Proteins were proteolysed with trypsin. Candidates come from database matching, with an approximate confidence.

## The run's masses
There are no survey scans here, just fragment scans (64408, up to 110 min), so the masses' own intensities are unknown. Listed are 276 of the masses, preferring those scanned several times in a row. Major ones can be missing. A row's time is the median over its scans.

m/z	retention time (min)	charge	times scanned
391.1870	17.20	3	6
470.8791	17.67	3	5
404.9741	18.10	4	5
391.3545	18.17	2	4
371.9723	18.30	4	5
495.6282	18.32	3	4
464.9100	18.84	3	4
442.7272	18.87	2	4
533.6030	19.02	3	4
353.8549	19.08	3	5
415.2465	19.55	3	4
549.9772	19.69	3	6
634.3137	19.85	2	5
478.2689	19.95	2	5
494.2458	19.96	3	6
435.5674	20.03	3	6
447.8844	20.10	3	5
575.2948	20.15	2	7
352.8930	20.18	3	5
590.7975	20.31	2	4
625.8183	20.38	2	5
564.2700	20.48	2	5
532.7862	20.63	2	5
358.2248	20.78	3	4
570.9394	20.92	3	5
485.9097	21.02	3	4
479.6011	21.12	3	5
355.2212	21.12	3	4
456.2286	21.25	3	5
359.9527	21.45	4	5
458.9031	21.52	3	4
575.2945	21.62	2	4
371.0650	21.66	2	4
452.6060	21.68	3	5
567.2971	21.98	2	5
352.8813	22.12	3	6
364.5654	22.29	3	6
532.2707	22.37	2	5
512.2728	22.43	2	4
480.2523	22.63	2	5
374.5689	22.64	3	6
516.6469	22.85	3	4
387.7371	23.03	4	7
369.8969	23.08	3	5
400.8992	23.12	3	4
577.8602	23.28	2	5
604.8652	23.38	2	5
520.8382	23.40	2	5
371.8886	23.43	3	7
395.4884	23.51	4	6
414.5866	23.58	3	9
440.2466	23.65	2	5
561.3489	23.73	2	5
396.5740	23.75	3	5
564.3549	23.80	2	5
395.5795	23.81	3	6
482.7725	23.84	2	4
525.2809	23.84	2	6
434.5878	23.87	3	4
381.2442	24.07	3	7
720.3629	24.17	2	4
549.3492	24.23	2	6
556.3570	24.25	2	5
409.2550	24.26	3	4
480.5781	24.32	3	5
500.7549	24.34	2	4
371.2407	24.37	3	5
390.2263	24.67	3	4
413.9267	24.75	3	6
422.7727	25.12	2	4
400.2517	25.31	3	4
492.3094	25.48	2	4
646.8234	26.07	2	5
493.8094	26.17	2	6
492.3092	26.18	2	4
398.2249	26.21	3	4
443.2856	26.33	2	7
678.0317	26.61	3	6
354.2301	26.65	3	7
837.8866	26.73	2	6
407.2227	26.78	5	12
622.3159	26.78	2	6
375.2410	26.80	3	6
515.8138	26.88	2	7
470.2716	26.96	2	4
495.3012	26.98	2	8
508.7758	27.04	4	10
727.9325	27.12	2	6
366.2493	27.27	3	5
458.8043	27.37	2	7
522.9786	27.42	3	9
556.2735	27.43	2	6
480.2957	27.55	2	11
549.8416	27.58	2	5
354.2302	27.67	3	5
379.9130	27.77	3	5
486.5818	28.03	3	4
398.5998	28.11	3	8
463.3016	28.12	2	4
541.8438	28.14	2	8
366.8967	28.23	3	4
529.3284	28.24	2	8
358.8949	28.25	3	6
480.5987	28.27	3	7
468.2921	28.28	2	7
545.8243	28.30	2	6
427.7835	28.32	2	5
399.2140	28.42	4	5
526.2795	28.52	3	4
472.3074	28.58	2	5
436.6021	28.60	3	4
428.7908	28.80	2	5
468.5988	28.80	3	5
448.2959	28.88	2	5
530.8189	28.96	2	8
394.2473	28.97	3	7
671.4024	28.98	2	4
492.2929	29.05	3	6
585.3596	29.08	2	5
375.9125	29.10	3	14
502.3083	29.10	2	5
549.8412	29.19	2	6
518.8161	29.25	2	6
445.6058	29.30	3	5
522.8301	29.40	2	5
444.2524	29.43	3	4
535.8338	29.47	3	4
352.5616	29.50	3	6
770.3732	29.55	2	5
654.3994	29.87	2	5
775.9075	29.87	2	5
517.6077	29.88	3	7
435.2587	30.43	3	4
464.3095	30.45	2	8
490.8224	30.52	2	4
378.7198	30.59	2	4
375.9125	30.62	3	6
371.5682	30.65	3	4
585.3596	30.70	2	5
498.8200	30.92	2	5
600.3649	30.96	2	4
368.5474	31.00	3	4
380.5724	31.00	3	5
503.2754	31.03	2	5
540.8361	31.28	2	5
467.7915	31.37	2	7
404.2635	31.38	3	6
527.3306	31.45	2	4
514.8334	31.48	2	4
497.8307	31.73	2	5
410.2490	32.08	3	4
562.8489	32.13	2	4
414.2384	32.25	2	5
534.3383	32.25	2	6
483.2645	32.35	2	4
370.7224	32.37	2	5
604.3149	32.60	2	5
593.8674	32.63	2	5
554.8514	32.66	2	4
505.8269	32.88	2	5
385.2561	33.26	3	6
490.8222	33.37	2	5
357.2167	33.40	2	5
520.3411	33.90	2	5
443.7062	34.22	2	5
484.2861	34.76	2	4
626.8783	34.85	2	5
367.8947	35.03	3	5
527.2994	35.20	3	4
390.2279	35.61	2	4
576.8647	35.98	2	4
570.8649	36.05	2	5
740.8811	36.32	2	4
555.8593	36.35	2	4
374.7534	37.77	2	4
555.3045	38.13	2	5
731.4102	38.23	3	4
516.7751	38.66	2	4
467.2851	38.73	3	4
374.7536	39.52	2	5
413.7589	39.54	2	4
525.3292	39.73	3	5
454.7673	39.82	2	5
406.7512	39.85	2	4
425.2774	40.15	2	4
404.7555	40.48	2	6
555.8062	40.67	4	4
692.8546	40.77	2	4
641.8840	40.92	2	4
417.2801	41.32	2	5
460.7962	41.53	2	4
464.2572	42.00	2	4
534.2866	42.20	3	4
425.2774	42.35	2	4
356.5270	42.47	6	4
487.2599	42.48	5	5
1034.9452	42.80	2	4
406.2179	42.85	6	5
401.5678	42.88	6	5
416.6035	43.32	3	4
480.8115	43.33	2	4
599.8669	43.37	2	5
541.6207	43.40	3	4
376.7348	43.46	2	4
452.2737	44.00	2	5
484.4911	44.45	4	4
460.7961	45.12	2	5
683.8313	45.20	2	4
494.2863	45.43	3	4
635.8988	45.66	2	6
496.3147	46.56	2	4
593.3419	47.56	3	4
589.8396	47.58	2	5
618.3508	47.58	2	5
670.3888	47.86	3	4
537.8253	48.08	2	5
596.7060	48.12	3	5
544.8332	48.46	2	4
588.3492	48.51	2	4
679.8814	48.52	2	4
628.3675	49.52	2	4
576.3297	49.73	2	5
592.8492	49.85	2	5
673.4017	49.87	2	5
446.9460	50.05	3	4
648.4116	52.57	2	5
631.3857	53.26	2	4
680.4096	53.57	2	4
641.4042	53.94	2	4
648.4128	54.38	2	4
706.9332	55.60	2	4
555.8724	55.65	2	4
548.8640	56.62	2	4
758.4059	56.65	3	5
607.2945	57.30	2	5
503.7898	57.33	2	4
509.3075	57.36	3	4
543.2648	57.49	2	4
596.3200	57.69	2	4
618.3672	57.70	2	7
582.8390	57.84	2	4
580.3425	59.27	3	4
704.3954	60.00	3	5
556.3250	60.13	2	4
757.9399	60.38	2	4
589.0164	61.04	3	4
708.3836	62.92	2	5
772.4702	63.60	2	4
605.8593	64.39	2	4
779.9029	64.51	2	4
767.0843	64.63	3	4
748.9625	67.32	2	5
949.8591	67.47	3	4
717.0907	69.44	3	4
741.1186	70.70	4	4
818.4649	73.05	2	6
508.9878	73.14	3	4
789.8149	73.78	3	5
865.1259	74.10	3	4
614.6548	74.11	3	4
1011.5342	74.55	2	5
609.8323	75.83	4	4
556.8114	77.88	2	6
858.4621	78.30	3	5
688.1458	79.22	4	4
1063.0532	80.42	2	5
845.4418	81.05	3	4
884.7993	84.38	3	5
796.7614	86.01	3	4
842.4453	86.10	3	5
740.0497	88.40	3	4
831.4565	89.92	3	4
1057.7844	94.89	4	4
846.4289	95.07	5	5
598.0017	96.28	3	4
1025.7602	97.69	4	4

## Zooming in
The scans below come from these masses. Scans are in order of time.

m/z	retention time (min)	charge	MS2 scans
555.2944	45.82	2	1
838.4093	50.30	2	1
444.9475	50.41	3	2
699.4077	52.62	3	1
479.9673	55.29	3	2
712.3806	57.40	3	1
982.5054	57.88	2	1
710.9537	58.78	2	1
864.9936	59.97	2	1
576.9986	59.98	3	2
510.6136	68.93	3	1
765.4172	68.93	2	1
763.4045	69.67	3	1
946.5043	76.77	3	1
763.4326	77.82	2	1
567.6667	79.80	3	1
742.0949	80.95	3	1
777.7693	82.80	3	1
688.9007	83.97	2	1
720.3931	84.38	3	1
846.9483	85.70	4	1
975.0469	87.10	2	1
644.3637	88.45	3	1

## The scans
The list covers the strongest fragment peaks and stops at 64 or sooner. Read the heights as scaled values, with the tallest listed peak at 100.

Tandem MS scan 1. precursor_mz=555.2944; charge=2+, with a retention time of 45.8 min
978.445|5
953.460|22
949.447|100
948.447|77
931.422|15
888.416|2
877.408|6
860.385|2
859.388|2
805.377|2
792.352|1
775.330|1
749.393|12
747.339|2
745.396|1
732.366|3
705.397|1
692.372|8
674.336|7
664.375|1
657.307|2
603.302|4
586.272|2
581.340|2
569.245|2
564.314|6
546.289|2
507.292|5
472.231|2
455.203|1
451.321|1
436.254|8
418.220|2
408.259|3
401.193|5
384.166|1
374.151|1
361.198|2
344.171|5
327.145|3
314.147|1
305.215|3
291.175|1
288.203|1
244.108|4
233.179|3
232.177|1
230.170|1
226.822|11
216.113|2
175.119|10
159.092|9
Assigned peaks:
175.119	y1 +R
361.198	y2 +W
418.220	y3 +G
603.302	y5 +GQ
674.336	y6 +A
436.254	b1 +(tmtpro)-M
507.292	b2 +A
564.314	b3 +G
692.372	b4 +Q
749.393	b5 +G
344.171	y2-17
401.193	y3-17
586.272	y5-17
657.307	y6-17
732.366	b5-17
408.259	a1
664.375	a4
546.289	prec-18^2
314.147	int. AGQG
159.092	W immonium
305.215	tag ion
Rank 1: (tmtpro)-MAGQGWR
Match probability: 0.99

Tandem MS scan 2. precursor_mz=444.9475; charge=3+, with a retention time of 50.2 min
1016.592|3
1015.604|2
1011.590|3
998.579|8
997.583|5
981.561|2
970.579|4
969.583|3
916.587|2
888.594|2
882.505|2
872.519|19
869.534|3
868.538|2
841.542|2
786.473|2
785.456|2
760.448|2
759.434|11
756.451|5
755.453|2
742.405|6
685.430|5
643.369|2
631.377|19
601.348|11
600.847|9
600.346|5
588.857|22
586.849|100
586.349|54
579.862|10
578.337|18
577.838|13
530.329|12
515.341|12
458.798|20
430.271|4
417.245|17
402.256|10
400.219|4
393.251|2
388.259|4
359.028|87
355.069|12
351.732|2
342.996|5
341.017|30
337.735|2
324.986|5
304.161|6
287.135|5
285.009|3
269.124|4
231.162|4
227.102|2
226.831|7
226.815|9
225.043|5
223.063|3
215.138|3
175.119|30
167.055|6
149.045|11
Assigned peaks:
175.119	y1 +R
304.161	y2 +E
417.245	y3 +I
530.329	y4 +I
631.377	y5 +T
759.434	y6 +Q
872.519	y7 +L
231.162	b1^2 +(tmtpro)-R
351.732	b3^2 +LQ
402.256	b4^2 +T
916.587	b5 +I
458.798	b5^2
515.341	b6^2 +I
579.862	b7^2 +E
287.135	y2-17
400.219	y3-17
742.405	y6-17
685.430	b3-17
786.473	b4-17
393.251	b4-18^2
888.594	a5
Rank 1: (tmtpro)-RLQTIIER
Match probability: 0.99

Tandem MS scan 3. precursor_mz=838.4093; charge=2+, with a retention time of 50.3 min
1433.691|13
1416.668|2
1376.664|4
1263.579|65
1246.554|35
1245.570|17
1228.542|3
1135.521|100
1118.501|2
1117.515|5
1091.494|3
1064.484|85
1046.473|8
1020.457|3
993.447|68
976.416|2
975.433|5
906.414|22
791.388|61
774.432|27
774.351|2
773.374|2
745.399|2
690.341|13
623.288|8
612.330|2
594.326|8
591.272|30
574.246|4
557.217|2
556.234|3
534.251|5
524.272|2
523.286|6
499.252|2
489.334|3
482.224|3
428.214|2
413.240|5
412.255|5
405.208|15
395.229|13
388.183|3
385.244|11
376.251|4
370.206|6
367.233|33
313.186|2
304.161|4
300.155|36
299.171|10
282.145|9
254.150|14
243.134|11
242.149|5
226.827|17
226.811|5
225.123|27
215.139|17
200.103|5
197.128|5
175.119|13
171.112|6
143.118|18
Assigned peaks:
175.119	y1 +R
304.161	y2 +E
405.208	y3 +T
534.251	y4 +E
591.272	y5 +G
690.341	y6 +V
791.388	y7 +T
906.414	y8 +D
993.447	y9 +S
1064.484	y10 +A
1135.521	y11 +A
1263.579	y12 +Q
1376.664	y13 +I
1433.691	y14 +G
243.134	b2 +EL
300.155	b3 +G
413.240	b4 +I
612.330	b6 +QA
388.183	y3-17
574.246	y5-17
773.374	y7-18
975.433	y9-18
976.416	y9-17
1046.473	y10-18
1117.515	y11-18
1118.501	y11-17
1245.570	y12-18
1246.554	y12-17
623.288	y12-18^2
1416.668	y14-17
225.123	b2-18
282.145	b3-18
395.229	b4-18
523.286	b5-18
524.272	b5-17
594.326	b6-18
215.139	a2
385.244	a4
143.118	int. LG-28
171.112	int. LG
200.103	int. QA
242.149	int. IQ
299.171	int. GIQ
313.186	int. IQA
370.206	int. GIQA
412.255	int. LGIQ
Rank 1: ELGIQAASDTVGETER
Match probability: 0.99

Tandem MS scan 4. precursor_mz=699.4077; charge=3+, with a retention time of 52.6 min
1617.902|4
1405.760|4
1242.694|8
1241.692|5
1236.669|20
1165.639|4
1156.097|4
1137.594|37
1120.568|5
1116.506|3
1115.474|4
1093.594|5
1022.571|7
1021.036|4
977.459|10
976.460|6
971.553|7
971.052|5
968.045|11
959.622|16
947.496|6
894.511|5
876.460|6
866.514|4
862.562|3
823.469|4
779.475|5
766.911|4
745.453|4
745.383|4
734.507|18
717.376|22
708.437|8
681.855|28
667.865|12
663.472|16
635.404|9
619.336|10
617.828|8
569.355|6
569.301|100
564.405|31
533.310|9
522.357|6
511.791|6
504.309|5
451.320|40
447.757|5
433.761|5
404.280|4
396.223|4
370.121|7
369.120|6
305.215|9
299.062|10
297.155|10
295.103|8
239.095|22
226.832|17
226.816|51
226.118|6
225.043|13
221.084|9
Assigned peaks:
451.320	y1 +K(tmtpro)
564.405	y2 +L
663.472	y3 +V
734.507	y4 +A
862.562	y5 +Q
959.622	y6 +P
823.469	b4
894.511	b5 +A
447.757	b5^2
1022.571	b6 +Q
511.791	b6^2
1137.594	b7 +D
569.301	b7^2
617.828	b8^2 +P
681.855	b9^2 +Q
717.376	b10^2 +A
766.911	b11^2 +V
1617.902	y12-18
1120.568	b7-17
866.514	a5
226.118	int. PQ
297.155	int. PQA
396.223	int. PQAV
305.215	tag ion
Rank 1: (tmtpro)-RAQYAQDPQAVLK(tmtpro)
Match probability: 0.99
Likely co-fragmented peptide: (tmtpro)-AQDAWAK(tmtpro) [z=2] - b2 504.309, y2 522.357, b3 619.336, y3 708.437, y4 779.475, b6 947.496

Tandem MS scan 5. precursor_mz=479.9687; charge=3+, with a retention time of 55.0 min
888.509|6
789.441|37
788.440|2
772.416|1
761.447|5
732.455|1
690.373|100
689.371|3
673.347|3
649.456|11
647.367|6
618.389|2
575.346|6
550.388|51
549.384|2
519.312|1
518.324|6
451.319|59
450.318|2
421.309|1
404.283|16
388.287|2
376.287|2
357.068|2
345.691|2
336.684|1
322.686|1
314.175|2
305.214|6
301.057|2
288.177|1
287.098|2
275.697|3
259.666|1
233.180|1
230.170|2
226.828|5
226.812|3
Assigned peaks:
451.319	y1 +K(tmtpro)
550.388	y2 +V
275.697	y2^2
649.456	y3 +V
404.283	b1 +(tmtpro)-V
518.324	b2 +N
575.346	b3 +G
690.373	b4 +D
789.441	b5 +V
888.509	b6 +V
673.347	b4-17
772.416	b5-17
376.287	a1
761.447	a5
287.098	int. NGD
305.214	tag ion
Rank 1: (tmtpro)-VNGDVVVK(tmtpro)
Match probability: 0.99

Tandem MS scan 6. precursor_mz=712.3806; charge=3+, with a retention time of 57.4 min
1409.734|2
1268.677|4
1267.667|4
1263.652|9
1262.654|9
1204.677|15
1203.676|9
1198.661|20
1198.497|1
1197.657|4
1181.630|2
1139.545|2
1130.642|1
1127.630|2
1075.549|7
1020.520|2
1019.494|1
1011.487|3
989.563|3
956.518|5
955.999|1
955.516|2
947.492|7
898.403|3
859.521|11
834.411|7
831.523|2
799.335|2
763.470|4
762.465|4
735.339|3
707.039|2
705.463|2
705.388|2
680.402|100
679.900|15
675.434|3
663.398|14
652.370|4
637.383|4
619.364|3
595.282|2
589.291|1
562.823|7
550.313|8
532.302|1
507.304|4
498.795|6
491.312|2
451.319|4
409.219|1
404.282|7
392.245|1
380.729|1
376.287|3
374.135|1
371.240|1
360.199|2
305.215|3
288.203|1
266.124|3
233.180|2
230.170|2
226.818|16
Assigned peaks:
409.219	y3 +AYR
595.282	y5 +GE
799.335	y7 +GM(ox)
898.403	y8 +V
1011.487	y9 +I
1139.545	y10 +Q
392.245	b1 +(tmtpro)-S
550.313	b3 +GT
663.398	b4 +L
859.521	b6 +PV
498.795	b7^2 +H
562.823	b8^2 +Q
619.364	b9^2 +I
735.339	y7-64
834.411	y8-64
947.492	y9-64
1075.549	y10-64
532.302	b3-18
831.523	a6
305.215	tag ion
Rank 1: (tmtpro)-SGTLPVHQIVGM(ox)GEAYR
Match probability: 0.99

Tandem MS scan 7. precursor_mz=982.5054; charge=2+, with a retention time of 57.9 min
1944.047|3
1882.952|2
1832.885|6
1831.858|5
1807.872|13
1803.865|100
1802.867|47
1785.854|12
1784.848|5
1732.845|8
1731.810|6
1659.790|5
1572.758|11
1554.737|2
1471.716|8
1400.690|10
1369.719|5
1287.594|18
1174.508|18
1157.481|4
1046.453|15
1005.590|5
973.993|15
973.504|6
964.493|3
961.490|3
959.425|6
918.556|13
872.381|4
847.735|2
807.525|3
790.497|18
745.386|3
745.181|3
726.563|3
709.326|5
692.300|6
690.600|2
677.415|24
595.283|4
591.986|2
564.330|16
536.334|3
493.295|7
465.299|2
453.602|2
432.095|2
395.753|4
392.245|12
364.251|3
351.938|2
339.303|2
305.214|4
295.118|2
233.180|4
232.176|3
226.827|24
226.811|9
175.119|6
Assigned peaks:
175.119	y1 +R
595.283	y4 +YQE
709.326	y5 +N
872.381	y6 +Y
959.425	y7 +S
1046.453	y8 +S
1174.508	y9 +Q
1287.594	y10 +L
1400.690	y11 +L
1471.716	y12 +A
1572.758	y13 +T
392.245	b1 +(tmtpro)-S
493.295	b2 +T
564.330	b3 +A
677.415	b4 +L
790.497	b5 +L
918.556	b6 +Q
1005.590	b7 +S
1369.719	b10 +SYN
692.300	y5-17
1157.481	y9-17
364.251	a1
465.299	a2
536.334	a3
973.504	prec-18^2
973.993	prec-17^2
305.214	tag ion
Rank 1: (tmtpro)-STALLQSSYNYQER
Match probability: 0.99

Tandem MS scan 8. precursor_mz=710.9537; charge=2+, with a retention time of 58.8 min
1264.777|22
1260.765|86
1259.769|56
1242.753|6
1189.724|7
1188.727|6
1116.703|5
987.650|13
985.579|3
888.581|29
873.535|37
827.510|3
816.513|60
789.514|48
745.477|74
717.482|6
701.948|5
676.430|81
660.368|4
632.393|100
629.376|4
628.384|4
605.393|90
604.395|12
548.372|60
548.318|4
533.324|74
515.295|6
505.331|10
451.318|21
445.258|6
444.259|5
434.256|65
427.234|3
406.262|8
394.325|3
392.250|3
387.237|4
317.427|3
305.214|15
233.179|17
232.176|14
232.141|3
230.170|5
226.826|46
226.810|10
Assigned peaks:
451.318	y1 +K(tmtpro)
548.372	y2 +P
605.393	y3 +G
676.430	y4 +A
789.514	y5 +I
888.581	y6 +V
987.650	y7 +V
434.256	b1 +(tmtpro)-E
533.324	b2 +V
632.393	b3 +V
745.477	b4 +I
816.513	b5 +A
873.535	b6 +G
406.262	a1
505.331	a2
604.395	a3
717.482	a4
701.948	prec-18^2
305.214	tag ion
Rank 1: (tmtpro)-EVVIAGPK(tmtpro)
Match probability: 0.99

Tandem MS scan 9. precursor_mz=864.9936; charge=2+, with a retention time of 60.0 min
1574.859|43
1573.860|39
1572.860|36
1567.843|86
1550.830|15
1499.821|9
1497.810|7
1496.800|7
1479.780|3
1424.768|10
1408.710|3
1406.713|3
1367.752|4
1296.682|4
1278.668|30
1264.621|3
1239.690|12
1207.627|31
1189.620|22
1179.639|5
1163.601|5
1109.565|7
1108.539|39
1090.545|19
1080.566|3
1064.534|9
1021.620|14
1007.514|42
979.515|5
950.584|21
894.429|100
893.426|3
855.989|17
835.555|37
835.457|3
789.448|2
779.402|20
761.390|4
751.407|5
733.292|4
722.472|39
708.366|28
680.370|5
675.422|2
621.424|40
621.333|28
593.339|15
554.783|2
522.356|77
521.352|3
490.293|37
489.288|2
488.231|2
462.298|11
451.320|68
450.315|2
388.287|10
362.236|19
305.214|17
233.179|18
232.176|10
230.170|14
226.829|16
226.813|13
Assigned peaks:
451.320	y1 +K(tmtpro)
522.356	y2 +A
621.424	y3 +V
722.472	y4 +T
835.555	y5 +L
950.584	y6 +D
1021.620	y7 +A
1239.690	y9 +MS
1367.752	y10 +Q
362.236	b1 +(tmtpro)-G
490.293	b2 +Q
621.333	b3 +M
708.366	b4 +S
779.402	b5 +A
894.429	b6 +D
1007.514	b7 +L
1207.627	b9 +TV
1278.668	b10 +A
761.390	b5-18
1090.545	b8-18
1189.620	b9-18
462.298	a2
593.339	a3
680.370	a4
751.407	a5
979.515	a7
1179.639	a9
855.989	prec-18^2
305.214	tag ion
Rank 1: (tmtpro)-GQMSADLTVAK(tmtpro)
Match probability: 0.99

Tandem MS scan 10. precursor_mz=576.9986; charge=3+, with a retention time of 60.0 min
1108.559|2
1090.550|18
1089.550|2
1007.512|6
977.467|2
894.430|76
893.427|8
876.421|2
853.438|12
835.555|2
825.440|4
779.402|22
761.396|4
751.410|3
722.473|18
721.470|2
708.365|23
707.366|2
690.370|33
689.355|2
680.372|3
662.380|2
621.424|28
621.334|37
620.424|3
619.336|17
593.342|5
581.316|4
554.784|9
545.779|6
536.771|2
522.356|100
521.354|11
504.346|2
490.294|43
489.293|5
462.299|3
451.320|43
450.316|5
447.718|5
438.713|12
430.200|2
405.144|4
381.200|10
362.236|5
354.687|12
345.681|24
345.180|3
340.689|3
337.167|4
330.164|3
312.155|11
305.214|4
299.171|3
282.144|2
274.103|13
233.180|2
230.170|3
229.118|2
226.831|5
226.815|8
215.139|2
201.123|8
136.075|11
Same neutral mass as scan 9, at another charge and at about the same time. Shared peaks include scan 9's b5, b6, b7, y1, y2, y3, y4 and y5.
Assigned peaks:
451.320	y1 +K(tmtpro)
522.356	y2 +A
621.424	y3 +V
722.473	y4 +T
835.555	y5 +L
362.236	b1 +(tmtpro)-G
490.294	b2 +Q
621.334	b3 +M
708.365	b4 +S
779.402	b5 +A
894.430	b6 +D
1007.512	b7 +L
1108.559	b8 +T
504.346	y2-18
761.396	b5-18
876.421	b6-18
1090.550	b8-18
462.299	a2
593.342	a3
680.372	a4
751.410	a5
201.123	int. TV
215.139	int. LT
229.118	int. DL
274.103	int. SAD
312.155	int. DLT-18
330.164	int. DLT
405.144	int. MSAD
305.214	tag ion
Rank 1: (tmtpro)-GQMSADLTVAK(tmtpro)
Match probability: 0.99

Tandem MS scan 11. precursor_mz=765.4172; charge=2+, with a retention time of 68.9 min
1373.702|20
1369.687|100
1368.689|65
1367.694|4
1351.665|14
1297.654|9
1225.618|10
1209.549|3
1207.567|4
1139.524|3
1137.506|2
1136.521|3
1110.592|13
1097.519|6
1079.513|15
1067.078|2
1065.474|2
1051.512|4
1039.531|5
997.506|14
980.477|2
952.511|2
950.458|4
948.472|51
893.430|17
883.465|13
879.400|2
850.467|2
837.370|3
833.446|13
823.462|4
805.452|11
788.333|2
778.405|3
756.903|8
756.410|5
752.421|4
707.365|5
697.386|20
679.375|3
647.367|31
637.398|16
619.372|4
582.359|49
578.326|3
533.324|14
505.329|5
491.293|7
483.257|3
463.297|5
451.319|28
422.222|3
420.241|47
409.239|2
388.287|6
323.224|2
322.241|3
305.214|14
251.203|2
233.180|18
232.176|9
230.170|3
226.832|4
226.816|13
Assigned peaks:
451.319	y1 +K(tmtpro)
582.359	y2 +M
697.386	y3 +D
883.465	y4 +W
997.506	y5 +N
1110.592	y6 +I
420.241	b1 +(tmtpro)-D
533.324	b2 +I
647.367	b3 +N
833.446	b4 +W
948.472	b5 +D
1079.513	b6 +M
679.375	y3-18
980.477	y5-17
505.329	a2
619.372	a3
805.452	a4
1051.512	a6
756.410	prec-18^2
756.903	prec-17^2
305.214	tag ion
Rank 1: (tmtpro)-DINWDMK(tmtpro)
Match probability: 0.99

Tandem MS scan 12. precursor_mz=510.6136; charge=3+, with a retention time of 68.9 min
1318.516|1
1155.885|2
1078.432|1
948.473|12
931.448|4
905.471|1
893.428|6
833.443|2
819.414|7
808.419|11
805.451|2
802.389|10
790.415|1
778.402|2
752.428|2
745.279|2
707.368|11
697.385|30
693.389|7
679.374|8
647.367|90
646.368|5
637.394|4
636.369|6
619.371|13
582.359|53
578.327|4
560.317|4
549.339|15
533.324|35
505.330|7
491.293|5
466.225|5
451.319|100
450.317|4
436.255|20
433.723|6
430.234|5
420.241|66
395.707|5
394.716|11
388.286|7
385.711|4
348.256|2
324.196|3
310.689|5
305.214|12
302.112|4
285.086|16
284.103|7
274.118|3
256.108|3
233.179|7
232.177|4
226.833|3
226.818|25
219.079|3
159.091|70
Same neutral mass as scan 11, in a different charge state and at about the same time. The peaks in common include scan 11's b1, b2, b3, b4, b5, y1, y2 and y3.
Assigned peaks:
451.319	y1 +K(tmtpro)
582.359	y2 +M
697.385	y3 +D
420.241	b1 +(tmtpro)-D
533.324	b2 +I
647.367	b3 +N
833.443	b4 +W
948.473	b5 +D
679.374	y3-18
433.723	y4-17^2
931.448	b5-17
505.330	a2
619.371	a3
805.451	a4
274.118	int. WD-28
302.112	int. WD
159.091	W immonium
305.214	tag ion
Rank 1: (tmtpro)-DINWDMK(tmtpro)
Match probability: 0.98

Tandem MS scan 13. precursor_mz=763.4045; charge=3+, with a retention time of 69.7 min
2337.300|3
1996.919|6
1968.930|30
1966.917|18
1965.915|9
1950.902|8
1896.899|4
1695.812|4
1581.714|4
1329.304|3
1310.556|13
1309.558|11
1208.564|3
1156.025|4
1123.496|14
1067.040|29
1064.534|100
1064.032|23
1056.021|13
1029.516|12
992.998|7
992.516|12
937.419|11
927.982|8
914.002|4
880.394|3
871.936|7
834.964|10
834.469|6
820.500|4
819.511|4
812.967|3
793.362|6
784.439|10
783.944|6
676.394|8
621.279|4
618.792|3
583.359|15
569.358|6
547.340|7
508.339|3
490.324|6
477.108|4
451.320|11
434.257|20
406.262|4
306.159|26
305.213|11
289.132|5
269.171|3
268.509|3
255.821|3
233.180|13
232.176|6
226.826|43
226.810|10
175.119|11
Assigned peaks:
175.119	y1 +R
306.159	y2 +M
621.279	y4 +WE
793.362	y6 +AT
880.394	y7 +S
937.419	y8 +G
1123.496	y9 +W
1309.558	y11 +GE
927.982	y13^2 +IK(tmtpro)
434.257	b1 +(tmtpro)-E
547.340	b2 +I
490.324	b3^2 +K(tmtpro)
583.359	b5^2 +GE
676.394	b6^2 +W
783.944	b9^2 +GSA
834.469	b10^2 +T
289.132	y2-17
406.262	a1
305.213	tag ion
784.439	b9^2 13C
834.964	b10^2 13C
1310.556	y11 13C
Rank 1: (tmtpro)-EIK(tmtpro)GEWGSATWEMR
Match probability: 0.99

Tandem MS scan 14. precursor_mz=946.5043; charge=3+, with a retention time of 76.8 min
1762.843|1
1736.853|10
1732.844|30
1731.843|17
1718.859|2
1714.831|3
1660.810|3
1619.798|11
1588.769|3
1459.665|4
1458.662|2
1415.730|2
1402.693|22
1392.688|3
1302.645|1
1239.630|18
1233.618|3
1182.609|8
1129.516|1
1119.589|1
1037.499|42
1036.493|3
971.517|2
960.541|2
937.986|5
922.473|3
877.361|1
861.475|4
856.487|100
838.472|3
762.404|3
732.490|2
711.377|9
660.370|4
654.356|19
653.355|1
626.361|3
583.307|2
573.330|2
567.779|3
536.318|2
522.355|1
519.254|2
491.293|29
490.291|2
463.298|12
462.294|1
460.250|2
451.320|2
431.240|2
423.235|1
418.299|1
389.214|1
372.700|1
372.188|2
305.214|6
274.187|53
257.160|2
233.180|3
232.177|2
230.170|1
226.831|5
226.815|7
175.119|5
Assigned peaks:
175.119	y1 +R
423.235	y3 +FT
536.318	y4 +L
1119.589	y9
1392.688	y12 +DTG
762.404	b5
861.475	b6 +V
960.541	b7 +V
305.214	tag ion
Rank 1: (tmtpro)-QNASGVVTGLTIDTGNNQQVLFTR
Match probability: 0.90
Likely co-fragmented peptide: (tmtpro)-WYGPNDPVSLADVR [z=2] - y2 274.187, y3 389.214, y4 460.250, b2 654.356, y6 660.370, b3 711.377, y8 856.487, b5 922.473, y9 971.517, b6 1037.499, y11 1182.609, b8 1233.618, y12 1239.630, y13 1402.693, b12 1619.798, b13 1718.859

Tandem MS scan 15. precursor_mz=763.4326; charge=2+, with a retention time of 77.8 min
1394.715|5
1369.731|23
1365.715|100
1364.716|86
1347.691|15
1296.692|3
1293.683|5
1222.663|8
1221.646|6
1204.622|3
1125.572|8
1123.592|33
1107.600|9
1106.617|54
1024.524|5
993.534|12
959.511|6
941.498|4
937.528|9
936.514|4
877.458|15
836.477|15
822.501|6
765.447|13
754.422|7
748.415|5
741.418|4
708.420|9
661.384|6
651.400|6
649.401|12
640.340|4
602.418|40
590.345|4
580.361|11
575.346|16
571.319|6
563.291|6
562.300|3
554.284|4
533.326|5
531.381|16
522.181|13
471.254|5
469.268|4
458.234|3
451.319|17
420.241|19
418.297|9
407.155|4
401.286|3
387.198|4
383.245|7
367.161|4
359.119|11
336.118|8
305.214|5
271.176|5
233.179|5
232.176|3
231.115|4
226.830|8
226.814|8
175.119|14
Assigned peaks:
175.119	y1 +R
401.286	y3 +IL
649.401	y5 +FT
936.514	y8 +ASE
993.534	y9 +G
1106.617	y10 +L
420.241	b1 +(tmtpro)-D
533.326	b2 +L
590.345	b3 +G
661.384	b4 +A
748.415	b5 +S
877.458	b6 +E
1024.524	b7 +F
1125.572	b8 +T
271.176	y2-17
754.422	prec-18^2
305.214	tag ion
Rank 1: (tmtpro)-DLGASEFTILR
Match probability: 0.99
Likely co-fragmented peptide: (tmtpro)-IIAYGDADVMVAGGAEK(tmtpro) [z=3] - y1 451.319, b2 531.381, y2 580.361, b3 602.418, y3 651.400, y4 708.420, b5 822.501, y6 836.477, b6 937.528, b8 1123.592, b9 1222.663

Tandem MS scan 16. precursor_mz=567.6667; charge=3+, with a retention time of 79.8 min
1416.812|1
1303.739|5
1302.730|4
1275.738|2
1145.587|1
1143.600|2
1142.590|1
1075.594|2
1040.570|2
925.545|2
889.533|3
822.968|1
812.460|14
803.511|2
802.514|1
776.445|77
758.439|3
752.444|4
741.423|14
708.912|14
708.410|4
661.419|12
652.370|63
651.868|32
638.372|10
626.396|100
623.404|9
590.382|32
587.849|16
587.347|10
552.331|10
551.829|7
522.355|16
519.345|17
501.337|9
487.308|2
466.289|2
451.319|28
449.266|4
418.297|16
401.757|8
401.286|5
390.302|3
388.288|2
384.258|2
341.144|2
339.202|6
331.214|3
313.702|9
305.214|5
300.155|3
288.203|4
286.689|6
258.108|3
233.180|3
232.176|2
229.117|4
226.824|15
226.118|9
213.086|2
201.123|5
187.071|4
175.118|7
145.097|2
Assigned peaks:
175.118	y1 +R
288.203	y2 +L
401.286	y3 +L
626.396	y5 +PQ
313.702	y5^2
741.423	y6 +D
812.460	y7 +A
925.545	y8 +L
1040.570	y9 +D
418.297	b1 +(tmtpro)-L
519.345	b2 +T
590.382	b3 +A
661.419	b4 +A
776.445	b5 +D
889.533	b6 +L
1075.594	b8 +AD
384.258	y3-17
501.337	b2-18
758.439	b5-18
390.302	a1
187.071	int. AD
201.123	int. DL-28
213.086	int. DP
226.118	int. PQ
229.117	int. DL
258.108	int. AAD
300.155	int. ADL
339.202	int. PQL
341.144	int. DPQ
305.214	tag ion
Rank 1: (tmtpro)-LTAADLADPQLLR
Match probability: 0.99

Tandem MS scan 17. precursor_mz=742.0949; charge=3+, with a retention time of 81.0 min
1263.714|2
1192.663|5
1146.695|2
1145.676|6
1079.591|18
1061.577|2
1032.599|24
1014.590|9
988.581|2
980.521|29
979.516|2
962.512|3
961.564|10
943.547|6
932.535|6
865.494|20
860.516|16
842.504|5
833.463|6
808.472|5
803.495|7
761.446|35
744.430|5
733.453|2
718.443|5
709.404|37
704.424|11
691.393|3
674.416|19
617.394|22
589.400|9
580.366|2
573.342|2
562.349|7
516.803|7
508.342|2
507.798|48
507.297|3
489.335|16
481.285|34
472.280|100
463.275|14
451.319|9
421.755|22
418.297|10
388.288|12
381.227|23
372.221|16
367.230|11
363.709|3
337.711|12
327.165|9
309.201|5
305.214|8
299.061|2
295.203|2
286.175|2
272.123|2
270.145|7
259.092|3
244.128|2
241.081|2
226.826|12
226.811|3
Assigned peaks:
709.404	y3 +K(tmtpro)EE
808.472	y4 +V
865.494	y5 +G
980.521	y6 +D
1079.591	y7 +V
1192.663	y8 +I
1263.714	y9 +A
418.297	b1 +(tmtpro)-L
489.335	b2 +A
617.394	b3 +Q
674.416	b4 +G
761.446	b5 +S
860.516	b6 +V
961.564	b7 +T
1032.599	b8 +A
1145.676	b9 +I
259.092	y2-18
691.393	y3-18
962.512	y6-18
1061.577	y7-18
842.504	b6-18
943.547	b7-18
1014.590	b8-18
589.400	a3
733.453	a5
244.128	int. GSV
272.123	int. VDG
286.175	int. TAI
562.349	int. K(tmtpro)E
704.424	int. DGVK(tmtpro)
718.443	int. GVK(tmtpro)E
305.214	tag ion
Rank 1: (tmtpro)-LAQGSVTAIVDGVK(tmtpro)EE
Match probability: 0.99

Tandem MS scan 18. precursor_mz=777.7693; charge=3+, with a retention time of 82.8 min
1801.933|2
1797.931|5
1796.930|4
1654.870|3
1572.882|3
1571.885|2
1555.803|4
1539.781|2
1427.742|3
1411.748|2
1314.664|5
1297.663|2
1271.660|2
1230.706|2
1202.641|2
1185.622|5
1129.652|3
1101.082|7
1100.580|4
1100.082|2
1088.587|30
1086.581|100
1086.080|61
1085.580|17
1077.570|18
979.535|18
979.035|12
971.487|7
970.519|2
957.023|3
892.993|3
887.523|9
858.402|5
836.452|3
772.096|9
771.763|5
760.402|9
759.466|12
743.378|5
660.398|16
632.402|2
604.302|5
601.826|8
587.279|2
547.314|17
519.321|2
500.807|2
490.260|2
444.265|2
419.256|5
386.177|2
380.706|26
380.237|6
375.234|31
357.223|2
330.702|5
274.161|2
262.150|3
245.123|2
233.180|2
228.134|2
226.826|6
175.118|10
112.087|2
Assigned peaks:
175.118	y1 +R
262.150	y2 +S
375.234	y3 +I
490.260	y4 +D
604.302	y5 +N
760.402	y6 +R
380.706	y6^2
1202.641	y10
601.826	y10^2
836.452	y14^2
892.993	y15^2 +I
957.023	y16^2 +Q
419.256	b1 +(tmtpro)-N
547.314	b2 +Q
660.398	b3 +I
759.466	b4 +V
887.523	b5 +Q
1129.652	b7 +LE
1230.706	b8 +T
1571.885	b11 +ILD
979.035	b14^2 +RND
245.123	y2-17
357.223	y3-18
587.279	y5-17
743.378	y6-17
858.402	y7-17
971.487	y8-17
1185.622	y10-17
1314.664	y11-17
1427.742	y12-17
1555.803	y13-17
1654.870	y14-17
519.321	a2
632.402	a3
771.763	prec-18^3
772.096	prec-17^3
228.134	int. VQ
386.177	int. DRN
112.087	R-17 immonium
979.535	b14^2 13C
1572.882	b11 13C
Rank 1: (tmtpro)-NQIVQLETILDRNDISR
Match probability: 0.99

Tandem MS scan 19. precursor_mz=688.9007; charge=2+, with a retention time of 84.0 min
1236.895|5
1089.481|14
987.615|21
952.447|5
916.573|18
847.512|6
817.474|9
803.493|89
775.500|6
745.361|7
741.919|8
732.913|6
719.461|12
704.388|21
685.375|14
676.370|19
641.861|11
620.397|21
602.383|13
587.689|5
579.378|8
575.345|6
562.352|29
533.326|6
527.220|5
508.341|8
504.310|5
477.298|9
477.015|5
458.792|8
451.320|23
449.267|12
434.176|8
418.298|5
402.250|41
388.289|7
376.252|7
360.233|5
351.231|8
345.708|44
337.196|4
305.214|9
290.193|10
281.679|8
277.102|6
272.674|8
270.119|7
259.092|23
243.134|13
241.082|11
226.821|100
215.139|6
Assigned peaks:
277.102	y2 +EE
449.267	b2 +(tmtpro)-GS
562.352	b3 +L
803.493	b5 +QL
916.573	b6 +L
987.615	b7 +A
259.092	y2-18
775.500	a5
305.214	tag ion
Rank 1: (tmtpro)-GSLQLLAIEE
Match probability: 0.90

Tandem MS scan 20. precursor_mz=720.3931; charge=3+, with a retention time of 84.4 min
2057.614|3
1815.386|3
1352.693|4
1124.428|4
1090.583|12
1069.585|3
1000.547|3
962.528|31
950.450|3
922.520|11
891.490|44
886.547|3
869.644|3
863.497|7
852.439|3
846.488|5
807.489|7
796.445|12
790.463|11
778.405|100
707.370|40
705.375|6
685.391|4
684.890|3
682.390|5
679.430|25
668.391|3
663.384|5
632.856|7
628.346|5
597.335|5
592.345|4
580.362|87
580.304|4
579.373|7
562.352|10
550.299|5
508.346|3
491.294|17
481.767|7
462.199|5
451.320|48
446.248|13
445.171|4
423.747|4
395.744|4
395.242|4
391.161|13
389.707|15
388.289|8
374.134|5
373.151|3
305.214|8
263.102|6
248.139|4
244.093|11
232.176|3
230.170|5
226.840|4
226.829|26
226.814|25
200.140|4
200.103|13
Assigned peaks:
451.320	y1 +K(tmtpro)
580.362	y2 +E
679.430	y3 +V
807.489	y4 +Q
922.520	y5 +D
1069.585	y6 +F
491.294	b1 +(tmtpro)-W
592.345	b2 +T
707.370	b3 +D
778.405	b4 +A
891.490	b5 +I
962.528	b6 +A
1090.583	b7 +Q
1352.693	b9 +FD
562.352	y2-18
790.463	y4-17
395.242	y4-18^2
863.497	a5
200.103	int. AQ
244.093	int. DQ
263.102	int. FD
391.161	int. QFD
462.199	int. AQFD
305.214	tag ion
Rank 1: (tmtpro)-WTDAIAQFDQVEK(tmtpro)
Match probability: 0.99

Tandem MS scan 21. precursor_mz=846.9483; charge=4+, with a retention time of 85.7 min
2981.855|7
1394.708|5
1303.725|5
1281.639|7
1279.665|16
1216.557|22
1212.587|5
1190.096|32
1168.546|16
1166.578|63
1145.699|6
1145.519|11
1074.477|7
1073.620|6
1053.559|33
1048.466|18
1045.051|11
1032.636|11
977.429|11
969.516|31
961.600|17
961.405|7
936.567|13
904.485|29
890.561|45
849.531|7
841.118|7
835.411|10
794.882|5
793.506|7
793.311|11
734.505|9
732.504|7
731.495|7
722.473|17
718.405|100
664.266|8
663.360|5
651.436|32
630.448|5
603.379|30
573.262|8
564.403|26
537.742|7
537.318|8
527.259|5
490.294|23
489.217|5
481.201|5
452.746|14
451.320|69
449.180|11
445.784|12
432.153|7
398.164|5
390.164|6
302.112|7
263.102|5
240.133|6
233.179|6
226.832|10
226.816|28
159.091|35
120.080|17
Assigned peaks:
451.320	y1 +K(tmtpro)
564.403	y2 +L
651.436	y3 +S
722.473	y4 +A
793.506	y5 +A
890.561	y6 +P
445.784	y6^2
961.600	y7 +A
1032.636	y8 +A
969.516	y16^2
1053.559	y18^2 +PA
490.294	b2 +(tmtpro)-GQ
603.379	b3 +I
718.405	b4 +D
904.485	b5 +W
1166.578	b7 +FD
1279.665	b8 +I
1212.587	b19^2
1045.051	y18-17^2
240.133	int. AAP
263.102	int. FD
302.112	int. DW
398.164	int. PGQD
449.180	int. DWF
664.266	int. PGQDEH
120.080	F immonium
159.091	W immonium
Rank 1: (tmtpro)-GQIDWFDIPAPGQDEHELAAPAASLK(tmtpro)
Match probability: 0.99

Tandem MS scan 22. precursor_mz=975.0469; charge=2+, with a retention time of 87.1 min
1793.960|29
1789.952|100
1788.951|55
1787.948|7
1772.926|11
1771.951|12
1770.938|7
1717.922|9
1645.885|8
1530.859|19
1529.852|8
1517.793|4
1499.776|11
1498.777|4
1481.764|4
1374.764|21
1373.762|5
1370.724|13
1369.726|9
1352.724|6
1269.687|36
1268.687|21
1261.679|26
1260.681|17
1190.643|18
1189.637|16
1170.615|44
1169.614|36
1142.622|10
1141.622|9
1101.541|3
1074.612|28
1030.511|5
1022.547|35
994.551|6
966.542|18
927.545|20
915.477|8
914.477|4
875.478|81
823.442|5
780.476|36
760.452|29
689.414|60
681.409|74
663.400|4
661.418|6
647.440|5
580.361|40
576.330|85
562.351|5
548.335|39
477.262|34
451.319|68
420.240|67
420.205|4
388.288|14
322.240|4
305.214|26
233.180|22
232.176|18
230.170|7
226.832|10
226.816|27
Assigned peaks:
451.319	y1 +K(tmtpro)
580.361	y2 +E
681.409	y3 +T
780.476	y4 +V
927.545	y5 +F
1074.612	y6 +F
1189.637	y7 +D
1260.681	y8 +A
1373.762	y9 +I
1529.852	y11 +GV
420.240	b1 +(tmtpro)-D
477.262	b2 +G
576.330	b3 +V
689.414	b4 +I
760.452	b5 +A
875.478	b6 +D
1022.547	b7 +F
1169.614	b8 +F
1268.687	b9 +V
1369.726	b10 +T
1498.777	b11 +E
562.351	y2-18
663.400	y3-18
548.335	a3
661.418	a4
994.551	a7
1141.622	a8
305.214	tag ion
1142.622	a8 13C
1170.615	b8 13C
1190.643	y7 13C
1261.679	y8 13C
1370.724	b10 13C
Rank 1: (tmtpro)-DGVIADFFVTEK(tmtpro)
Match probability: 0.99

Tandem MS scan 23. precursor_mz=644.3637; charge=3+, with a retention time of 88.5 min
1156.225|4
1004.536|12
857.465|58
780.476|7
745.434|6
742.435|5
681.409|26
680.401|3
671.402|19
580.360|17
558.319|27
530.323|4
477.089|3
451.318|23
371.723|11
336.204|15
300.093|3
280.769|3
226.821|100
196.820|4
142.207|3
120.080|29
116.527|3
Compared with scan 22, the neutral mass is about 18.01 Da lighter. Shared peaks include scan 22's y1, y2, y3 and y4. Moved by the same mass: that scan's b3 to 558.319, b4 to 671.402, b5 to 742.435, b6 to 857.465, b7 to 1004.536.
Assigned peaks:
451.318	y1 +K(tmtpro)
580.360	y2 +E
681.409	y3 +T
780.476	y4 +V
558.319	b3 +(tmtpro)-D(-h2o)GV
671.402	b4 +I
742.435	b5 +A
857.465	b6 +D
1004.536	b7 +F
530.323	a3
120.080	F immonium
Rank 1: (tmtpro)-D(-h2o)GVIADFFVTEK(tmtpro)
Match probability: 0.85
Alternatives: another sequence or form (prob. 0.15)

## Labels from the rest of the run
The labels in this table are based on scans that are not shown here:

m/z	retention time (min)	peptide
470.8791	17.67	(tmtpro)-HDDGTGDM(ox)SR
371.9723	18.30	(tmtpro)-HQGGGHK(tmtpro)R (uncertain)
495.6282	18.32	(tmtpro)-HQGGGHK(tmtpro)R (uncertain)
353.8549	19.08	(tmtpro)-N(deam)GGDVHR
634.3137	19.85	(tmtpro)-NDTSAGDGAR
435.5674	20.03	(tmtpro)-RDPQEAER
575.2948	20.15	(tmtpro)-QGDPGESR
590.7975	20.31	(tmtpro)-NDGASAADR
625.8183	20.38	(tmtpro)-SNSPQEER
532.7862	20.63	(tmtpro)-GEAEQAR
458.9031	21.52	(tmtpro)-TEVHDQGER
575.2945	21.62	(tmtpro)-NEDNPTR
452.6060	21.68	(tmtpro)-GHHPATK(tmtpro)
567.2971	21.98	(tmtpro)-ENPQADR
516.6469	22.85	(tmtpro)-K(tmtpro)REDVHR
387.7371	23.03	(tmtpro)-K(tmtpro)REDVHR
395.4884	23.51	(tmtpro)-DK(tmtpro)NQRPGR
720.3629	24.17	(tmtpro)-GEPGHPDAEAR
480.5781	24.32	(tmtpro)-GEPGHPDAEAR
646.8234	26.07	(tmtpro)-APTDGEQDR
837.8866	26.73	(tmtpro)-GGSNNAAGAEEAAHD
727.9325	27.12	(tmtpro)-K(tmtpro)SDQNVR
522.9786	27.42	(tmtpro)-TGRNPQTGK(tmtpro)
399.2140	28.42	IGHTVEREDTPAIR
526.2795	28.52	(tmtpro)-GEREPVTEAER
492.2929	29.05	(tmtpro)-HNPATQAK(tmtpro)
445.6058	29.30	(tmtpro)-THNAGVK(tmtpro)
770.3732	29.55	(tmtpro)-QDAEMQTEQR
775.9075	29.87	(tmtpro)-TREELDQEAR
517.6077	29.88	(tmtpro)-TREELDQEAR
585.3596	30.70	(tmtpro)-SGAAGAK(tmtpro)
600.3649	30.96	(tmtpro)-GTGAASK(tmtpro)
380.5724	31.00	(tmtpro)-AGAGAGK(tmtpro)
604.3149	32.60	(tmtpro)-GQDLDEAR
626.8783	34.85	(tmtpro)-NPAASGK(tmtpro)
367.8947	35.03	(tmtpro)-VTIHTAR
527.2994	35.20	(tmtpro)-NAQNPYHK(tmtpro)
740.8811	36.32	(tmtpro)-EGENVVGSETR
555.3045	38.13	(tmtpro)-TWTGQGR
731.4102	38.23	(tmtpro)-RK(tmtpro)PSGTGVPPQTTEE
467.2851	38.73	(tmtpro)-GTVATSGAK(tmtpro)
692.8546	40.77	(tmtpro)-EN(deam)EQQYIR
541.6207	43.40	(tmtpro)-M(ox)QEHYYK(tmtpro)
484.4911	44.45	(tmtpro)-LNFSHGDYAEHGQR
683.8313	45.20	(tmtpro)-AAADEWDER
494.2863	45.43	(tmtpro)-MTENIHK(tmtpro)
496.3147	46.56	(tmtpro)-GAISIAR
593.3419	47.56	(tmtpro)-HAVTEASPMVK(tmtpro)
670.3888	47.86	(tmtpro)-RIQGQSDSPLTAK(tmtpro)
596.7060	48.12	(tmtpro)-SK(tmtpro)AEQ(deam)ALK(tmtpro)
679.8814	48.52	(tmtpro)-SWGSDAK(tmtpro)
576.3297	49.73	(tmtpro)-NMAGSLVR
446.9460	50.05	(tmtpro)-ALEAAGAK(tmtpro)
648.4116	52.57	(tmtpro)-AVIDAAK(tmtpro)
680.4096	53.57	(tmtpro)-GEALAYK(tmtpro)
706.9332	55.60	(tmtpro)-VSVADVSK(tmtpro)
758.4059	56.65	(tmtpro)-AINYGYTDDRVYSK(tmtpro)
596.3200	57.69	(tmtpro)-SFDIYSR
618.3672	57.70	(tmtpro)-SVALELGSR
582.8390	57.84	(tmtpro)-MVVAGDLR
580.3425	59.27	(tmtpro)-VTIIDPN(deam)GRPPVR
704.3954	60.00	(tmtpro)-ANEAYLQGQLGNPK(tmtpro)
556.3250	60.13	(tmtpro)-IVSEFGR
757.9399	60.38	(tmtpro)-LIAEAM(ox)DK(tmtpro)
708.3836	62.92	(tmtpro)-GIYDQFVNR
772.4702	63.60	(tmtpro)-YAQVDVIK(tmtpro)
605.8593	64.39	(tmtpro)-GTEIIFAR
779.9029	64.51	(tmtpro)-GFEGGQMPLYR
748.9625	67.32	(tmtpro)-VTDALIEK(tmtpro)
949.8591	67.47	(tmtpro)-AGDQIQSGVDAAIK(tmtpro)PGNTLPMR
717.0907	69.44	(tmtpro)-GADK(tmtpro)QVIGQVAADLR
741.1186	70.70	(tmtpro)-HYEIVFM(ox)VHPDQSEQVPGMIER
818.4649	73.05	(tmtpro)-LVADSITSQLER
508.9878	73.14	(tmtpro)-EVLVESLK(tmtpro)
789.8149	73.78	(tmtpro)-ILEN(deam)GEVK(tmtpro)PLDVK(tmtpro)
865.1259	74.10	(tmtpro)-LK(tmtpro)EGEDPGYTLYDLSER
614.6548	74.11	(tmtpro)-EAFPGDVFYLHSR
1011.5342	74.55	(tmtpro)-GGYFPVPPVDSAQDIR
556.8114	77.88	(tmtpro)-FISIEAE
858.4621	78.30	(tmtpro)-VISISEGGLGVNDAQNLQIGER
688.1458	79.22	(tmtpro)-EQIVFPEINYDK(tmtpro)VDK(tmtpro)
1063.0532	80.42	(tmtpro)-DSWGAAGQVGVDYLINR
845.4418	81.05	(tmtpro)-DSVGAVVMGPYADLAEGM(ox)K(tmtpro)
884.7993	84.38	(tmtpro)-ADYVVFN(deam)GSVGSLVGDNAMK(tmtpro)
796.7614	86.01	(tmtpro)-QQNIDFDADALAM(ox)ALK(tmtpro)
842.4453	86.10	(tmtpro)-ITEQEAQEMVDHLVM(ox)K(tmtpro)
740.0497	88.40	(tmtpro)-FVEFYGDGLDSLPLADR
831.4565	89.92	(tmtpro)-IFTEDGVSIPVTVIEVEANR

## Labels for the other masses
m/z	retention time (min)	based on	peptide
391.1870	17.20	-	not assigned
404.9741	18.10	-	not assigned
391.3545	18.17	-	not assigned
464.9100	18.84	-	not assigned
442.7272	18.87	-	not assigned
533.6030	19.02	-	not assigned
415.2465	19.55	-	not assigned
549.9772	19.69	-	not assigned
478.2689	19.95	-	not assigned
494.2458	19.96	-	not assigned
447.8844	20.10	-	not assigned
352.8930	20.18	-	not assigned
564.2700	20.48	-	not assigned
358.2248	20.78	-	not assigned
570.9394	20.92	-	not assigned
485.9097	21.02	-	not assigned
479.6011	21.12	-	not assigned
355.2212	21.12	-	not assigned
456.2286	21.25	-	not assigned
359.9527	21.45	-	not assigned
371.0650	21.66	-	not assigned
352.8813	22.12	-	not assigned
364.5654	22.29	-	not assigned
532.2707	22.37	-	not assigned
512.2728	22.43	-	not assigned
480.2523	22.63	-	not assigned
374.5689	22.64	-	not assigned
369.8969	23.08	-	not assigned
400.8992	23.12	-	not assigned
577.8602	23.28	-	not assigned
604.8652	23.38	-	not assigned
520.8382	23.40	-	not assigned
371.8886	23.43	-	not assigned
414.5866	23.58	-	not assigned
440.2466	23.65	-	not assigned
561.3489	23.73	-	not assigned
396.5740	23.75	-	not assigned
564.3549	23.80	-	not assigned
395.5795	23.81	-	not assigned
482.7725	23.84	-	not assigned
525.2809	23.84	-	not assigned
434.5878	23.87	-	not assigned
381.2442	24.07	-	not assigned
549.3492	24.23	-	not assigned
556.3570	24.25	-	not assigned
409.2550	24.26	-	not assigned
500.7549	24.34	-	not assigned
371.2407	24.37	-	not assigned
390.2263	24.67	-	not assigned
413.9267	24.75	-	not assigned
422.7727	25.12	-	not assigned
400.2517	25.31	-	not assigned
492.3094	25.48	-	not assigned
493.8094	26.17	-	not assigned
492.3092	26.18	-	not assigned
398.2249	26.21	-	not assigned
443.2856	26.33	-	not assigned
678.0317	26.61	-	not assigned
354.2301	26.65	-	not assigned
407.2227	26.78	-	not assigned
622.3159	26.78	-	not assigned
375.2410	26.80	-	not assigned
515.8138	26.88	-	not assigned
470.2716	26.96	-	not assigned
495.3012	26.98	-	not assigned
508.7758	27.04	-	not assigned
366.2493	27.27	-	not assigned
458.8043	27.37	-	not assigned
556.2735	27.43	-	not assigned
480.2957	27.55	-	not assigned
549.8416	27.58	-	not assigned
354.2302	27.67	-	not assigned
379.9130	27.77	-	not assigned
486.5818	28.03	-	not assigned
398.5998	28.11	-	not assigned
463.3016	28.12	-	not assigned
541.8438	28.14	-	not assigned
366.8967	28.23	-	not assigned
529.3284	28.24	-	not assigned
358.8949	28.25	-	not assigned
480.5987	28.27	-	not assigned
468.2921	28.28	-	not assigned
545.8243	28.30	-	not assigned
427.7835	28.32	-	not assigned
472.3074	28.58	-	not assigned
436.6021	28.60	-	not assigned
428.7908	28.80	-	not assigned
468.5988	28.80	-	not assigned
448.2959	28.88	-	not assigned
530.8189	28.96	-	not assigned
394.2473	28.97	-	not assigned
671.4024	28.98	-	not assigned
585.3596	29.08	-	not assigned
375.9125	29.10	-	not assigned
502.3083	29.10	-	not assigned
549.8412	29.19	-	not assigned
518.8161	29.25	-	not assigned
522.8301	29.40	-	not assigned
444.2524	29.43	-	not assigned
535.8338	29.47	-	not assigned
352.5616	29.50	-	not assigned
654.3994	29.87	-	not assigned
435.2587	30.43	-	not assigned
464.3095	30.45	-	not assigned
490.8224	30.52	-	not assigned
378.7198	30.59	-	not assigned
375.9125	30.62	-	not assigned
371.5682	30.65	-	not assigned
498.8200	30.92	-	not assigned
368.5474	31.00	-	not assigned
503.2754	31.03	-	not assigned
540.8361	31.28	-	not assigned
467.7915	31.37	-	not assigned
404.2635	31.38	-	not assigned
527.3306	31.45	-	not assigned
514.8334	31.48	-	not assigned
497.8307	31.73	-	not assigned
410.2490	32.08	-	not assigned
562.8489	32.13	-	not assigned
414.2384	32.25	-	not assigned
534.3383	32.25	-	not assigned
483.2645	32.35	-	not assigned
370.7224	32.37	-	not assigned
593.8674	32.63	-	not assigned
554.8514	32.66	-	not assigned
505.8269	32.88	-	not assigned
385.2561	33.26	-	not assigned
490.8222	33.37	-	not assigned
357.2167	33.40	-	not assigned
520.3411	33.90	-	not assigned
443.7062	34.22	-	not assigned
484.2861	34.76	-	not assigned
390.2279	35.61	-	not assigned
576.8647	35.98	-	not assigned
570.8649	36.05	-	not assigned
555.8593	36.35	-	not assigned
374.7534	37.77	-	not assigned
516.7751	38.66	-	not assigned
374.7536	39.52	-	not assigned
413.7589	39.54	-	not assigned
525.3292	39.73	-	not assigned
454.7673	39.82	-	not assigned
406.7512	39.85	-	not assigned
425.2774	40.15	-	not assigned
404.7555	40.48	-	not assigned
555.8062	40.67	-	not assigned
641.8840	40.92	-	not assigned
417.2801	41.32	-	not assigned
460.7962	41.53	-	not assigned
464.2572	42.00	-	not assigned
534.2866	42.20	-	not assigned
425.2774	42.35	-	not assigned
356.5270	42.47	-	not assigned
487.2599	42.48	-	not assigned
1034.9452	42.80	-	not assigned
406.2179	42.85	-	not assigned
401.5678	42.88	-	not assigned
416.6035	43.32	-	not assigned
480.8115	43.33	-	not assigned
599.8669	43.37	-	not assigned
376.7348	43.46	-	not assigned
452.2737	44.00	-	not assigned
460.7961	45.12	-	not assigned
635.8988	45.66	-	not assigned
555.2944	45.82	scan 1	(tmtpro)-MAGQGWR
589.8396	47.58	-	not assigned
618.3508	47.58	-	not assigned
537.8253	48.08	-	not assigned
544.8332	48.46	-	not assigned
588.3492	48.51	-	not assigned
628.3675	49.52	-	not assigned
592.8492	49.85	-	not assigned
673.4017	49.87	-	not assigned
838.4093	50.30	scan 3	ELGIQAASDTVGETER
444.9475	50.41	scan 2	(tmtpro)-RLQTIIER
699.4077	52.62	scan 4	(tmtpro)-RAQYAQDPQAVLK(tmtpro)
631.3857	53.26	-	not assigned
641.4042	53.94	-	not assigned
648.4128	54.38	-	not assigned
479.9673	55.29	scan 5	(tmtpro)-VNGDVVVK(tmtpro)
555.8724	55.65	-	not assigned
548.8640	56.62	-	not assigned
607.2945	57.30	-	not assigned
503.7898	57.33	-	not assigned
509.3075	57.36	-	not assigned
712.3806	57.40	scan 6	(tmtpro)-SGTLPVHQIVGM(ox)GEAYR
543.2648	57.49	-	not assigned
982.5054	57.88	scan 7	(tmtpro)-STALLQSSYNYQER
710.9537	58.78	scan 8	(tmtpro)-EVVIAGPK(tmtpro)
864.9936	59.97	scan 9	(tmtpro)-GQMSADLTVAK(tmtpro)
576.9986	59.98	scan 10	(tmtpro)-GQMSADLTVAK(tmtpro)
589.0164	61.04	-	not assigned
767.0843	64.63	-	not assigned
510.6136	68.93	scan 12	(tmtpro)-DINWDMK(tmtpro)
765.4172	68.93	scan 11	(tmtpro)-DINWDMK(tmtpro)
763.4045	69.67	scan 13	(tmtpro)-EIK(tmtpro)GEWGSATWEMR
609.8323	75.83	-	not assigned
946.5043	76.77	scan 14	(tmtpro)-QNASGVVTGLTIDTGNNQQVLFTR
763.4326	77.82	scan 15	(tmtpro)-DLGASEFTILR
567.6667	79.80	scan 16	(tmtpro)-LTAADLADPQLLR
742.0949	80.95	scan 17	(tmtpro)-LAQGSVTAIVDGVK(tmtpro)EE
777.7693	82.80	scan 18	(tmtpro)-NQIVQLETILDRNDISR
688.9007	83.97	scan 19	(tmtpro)-GSLQLLAIEE
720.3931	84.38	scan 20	(tmtpro)-WTDAIAQFDQVEK(tmtpro)
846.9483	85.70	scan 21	(tmtpro)-GQIDWFDIPAPGQDEHELAAPAASLK(tmtpro)
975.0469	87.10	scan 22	(tmtpro)-DGVIADFFVTEK(tmtpro)
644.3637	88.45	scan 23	(tmtpro)-D(-h2o)GVIADFFVTEK(tmtpro)
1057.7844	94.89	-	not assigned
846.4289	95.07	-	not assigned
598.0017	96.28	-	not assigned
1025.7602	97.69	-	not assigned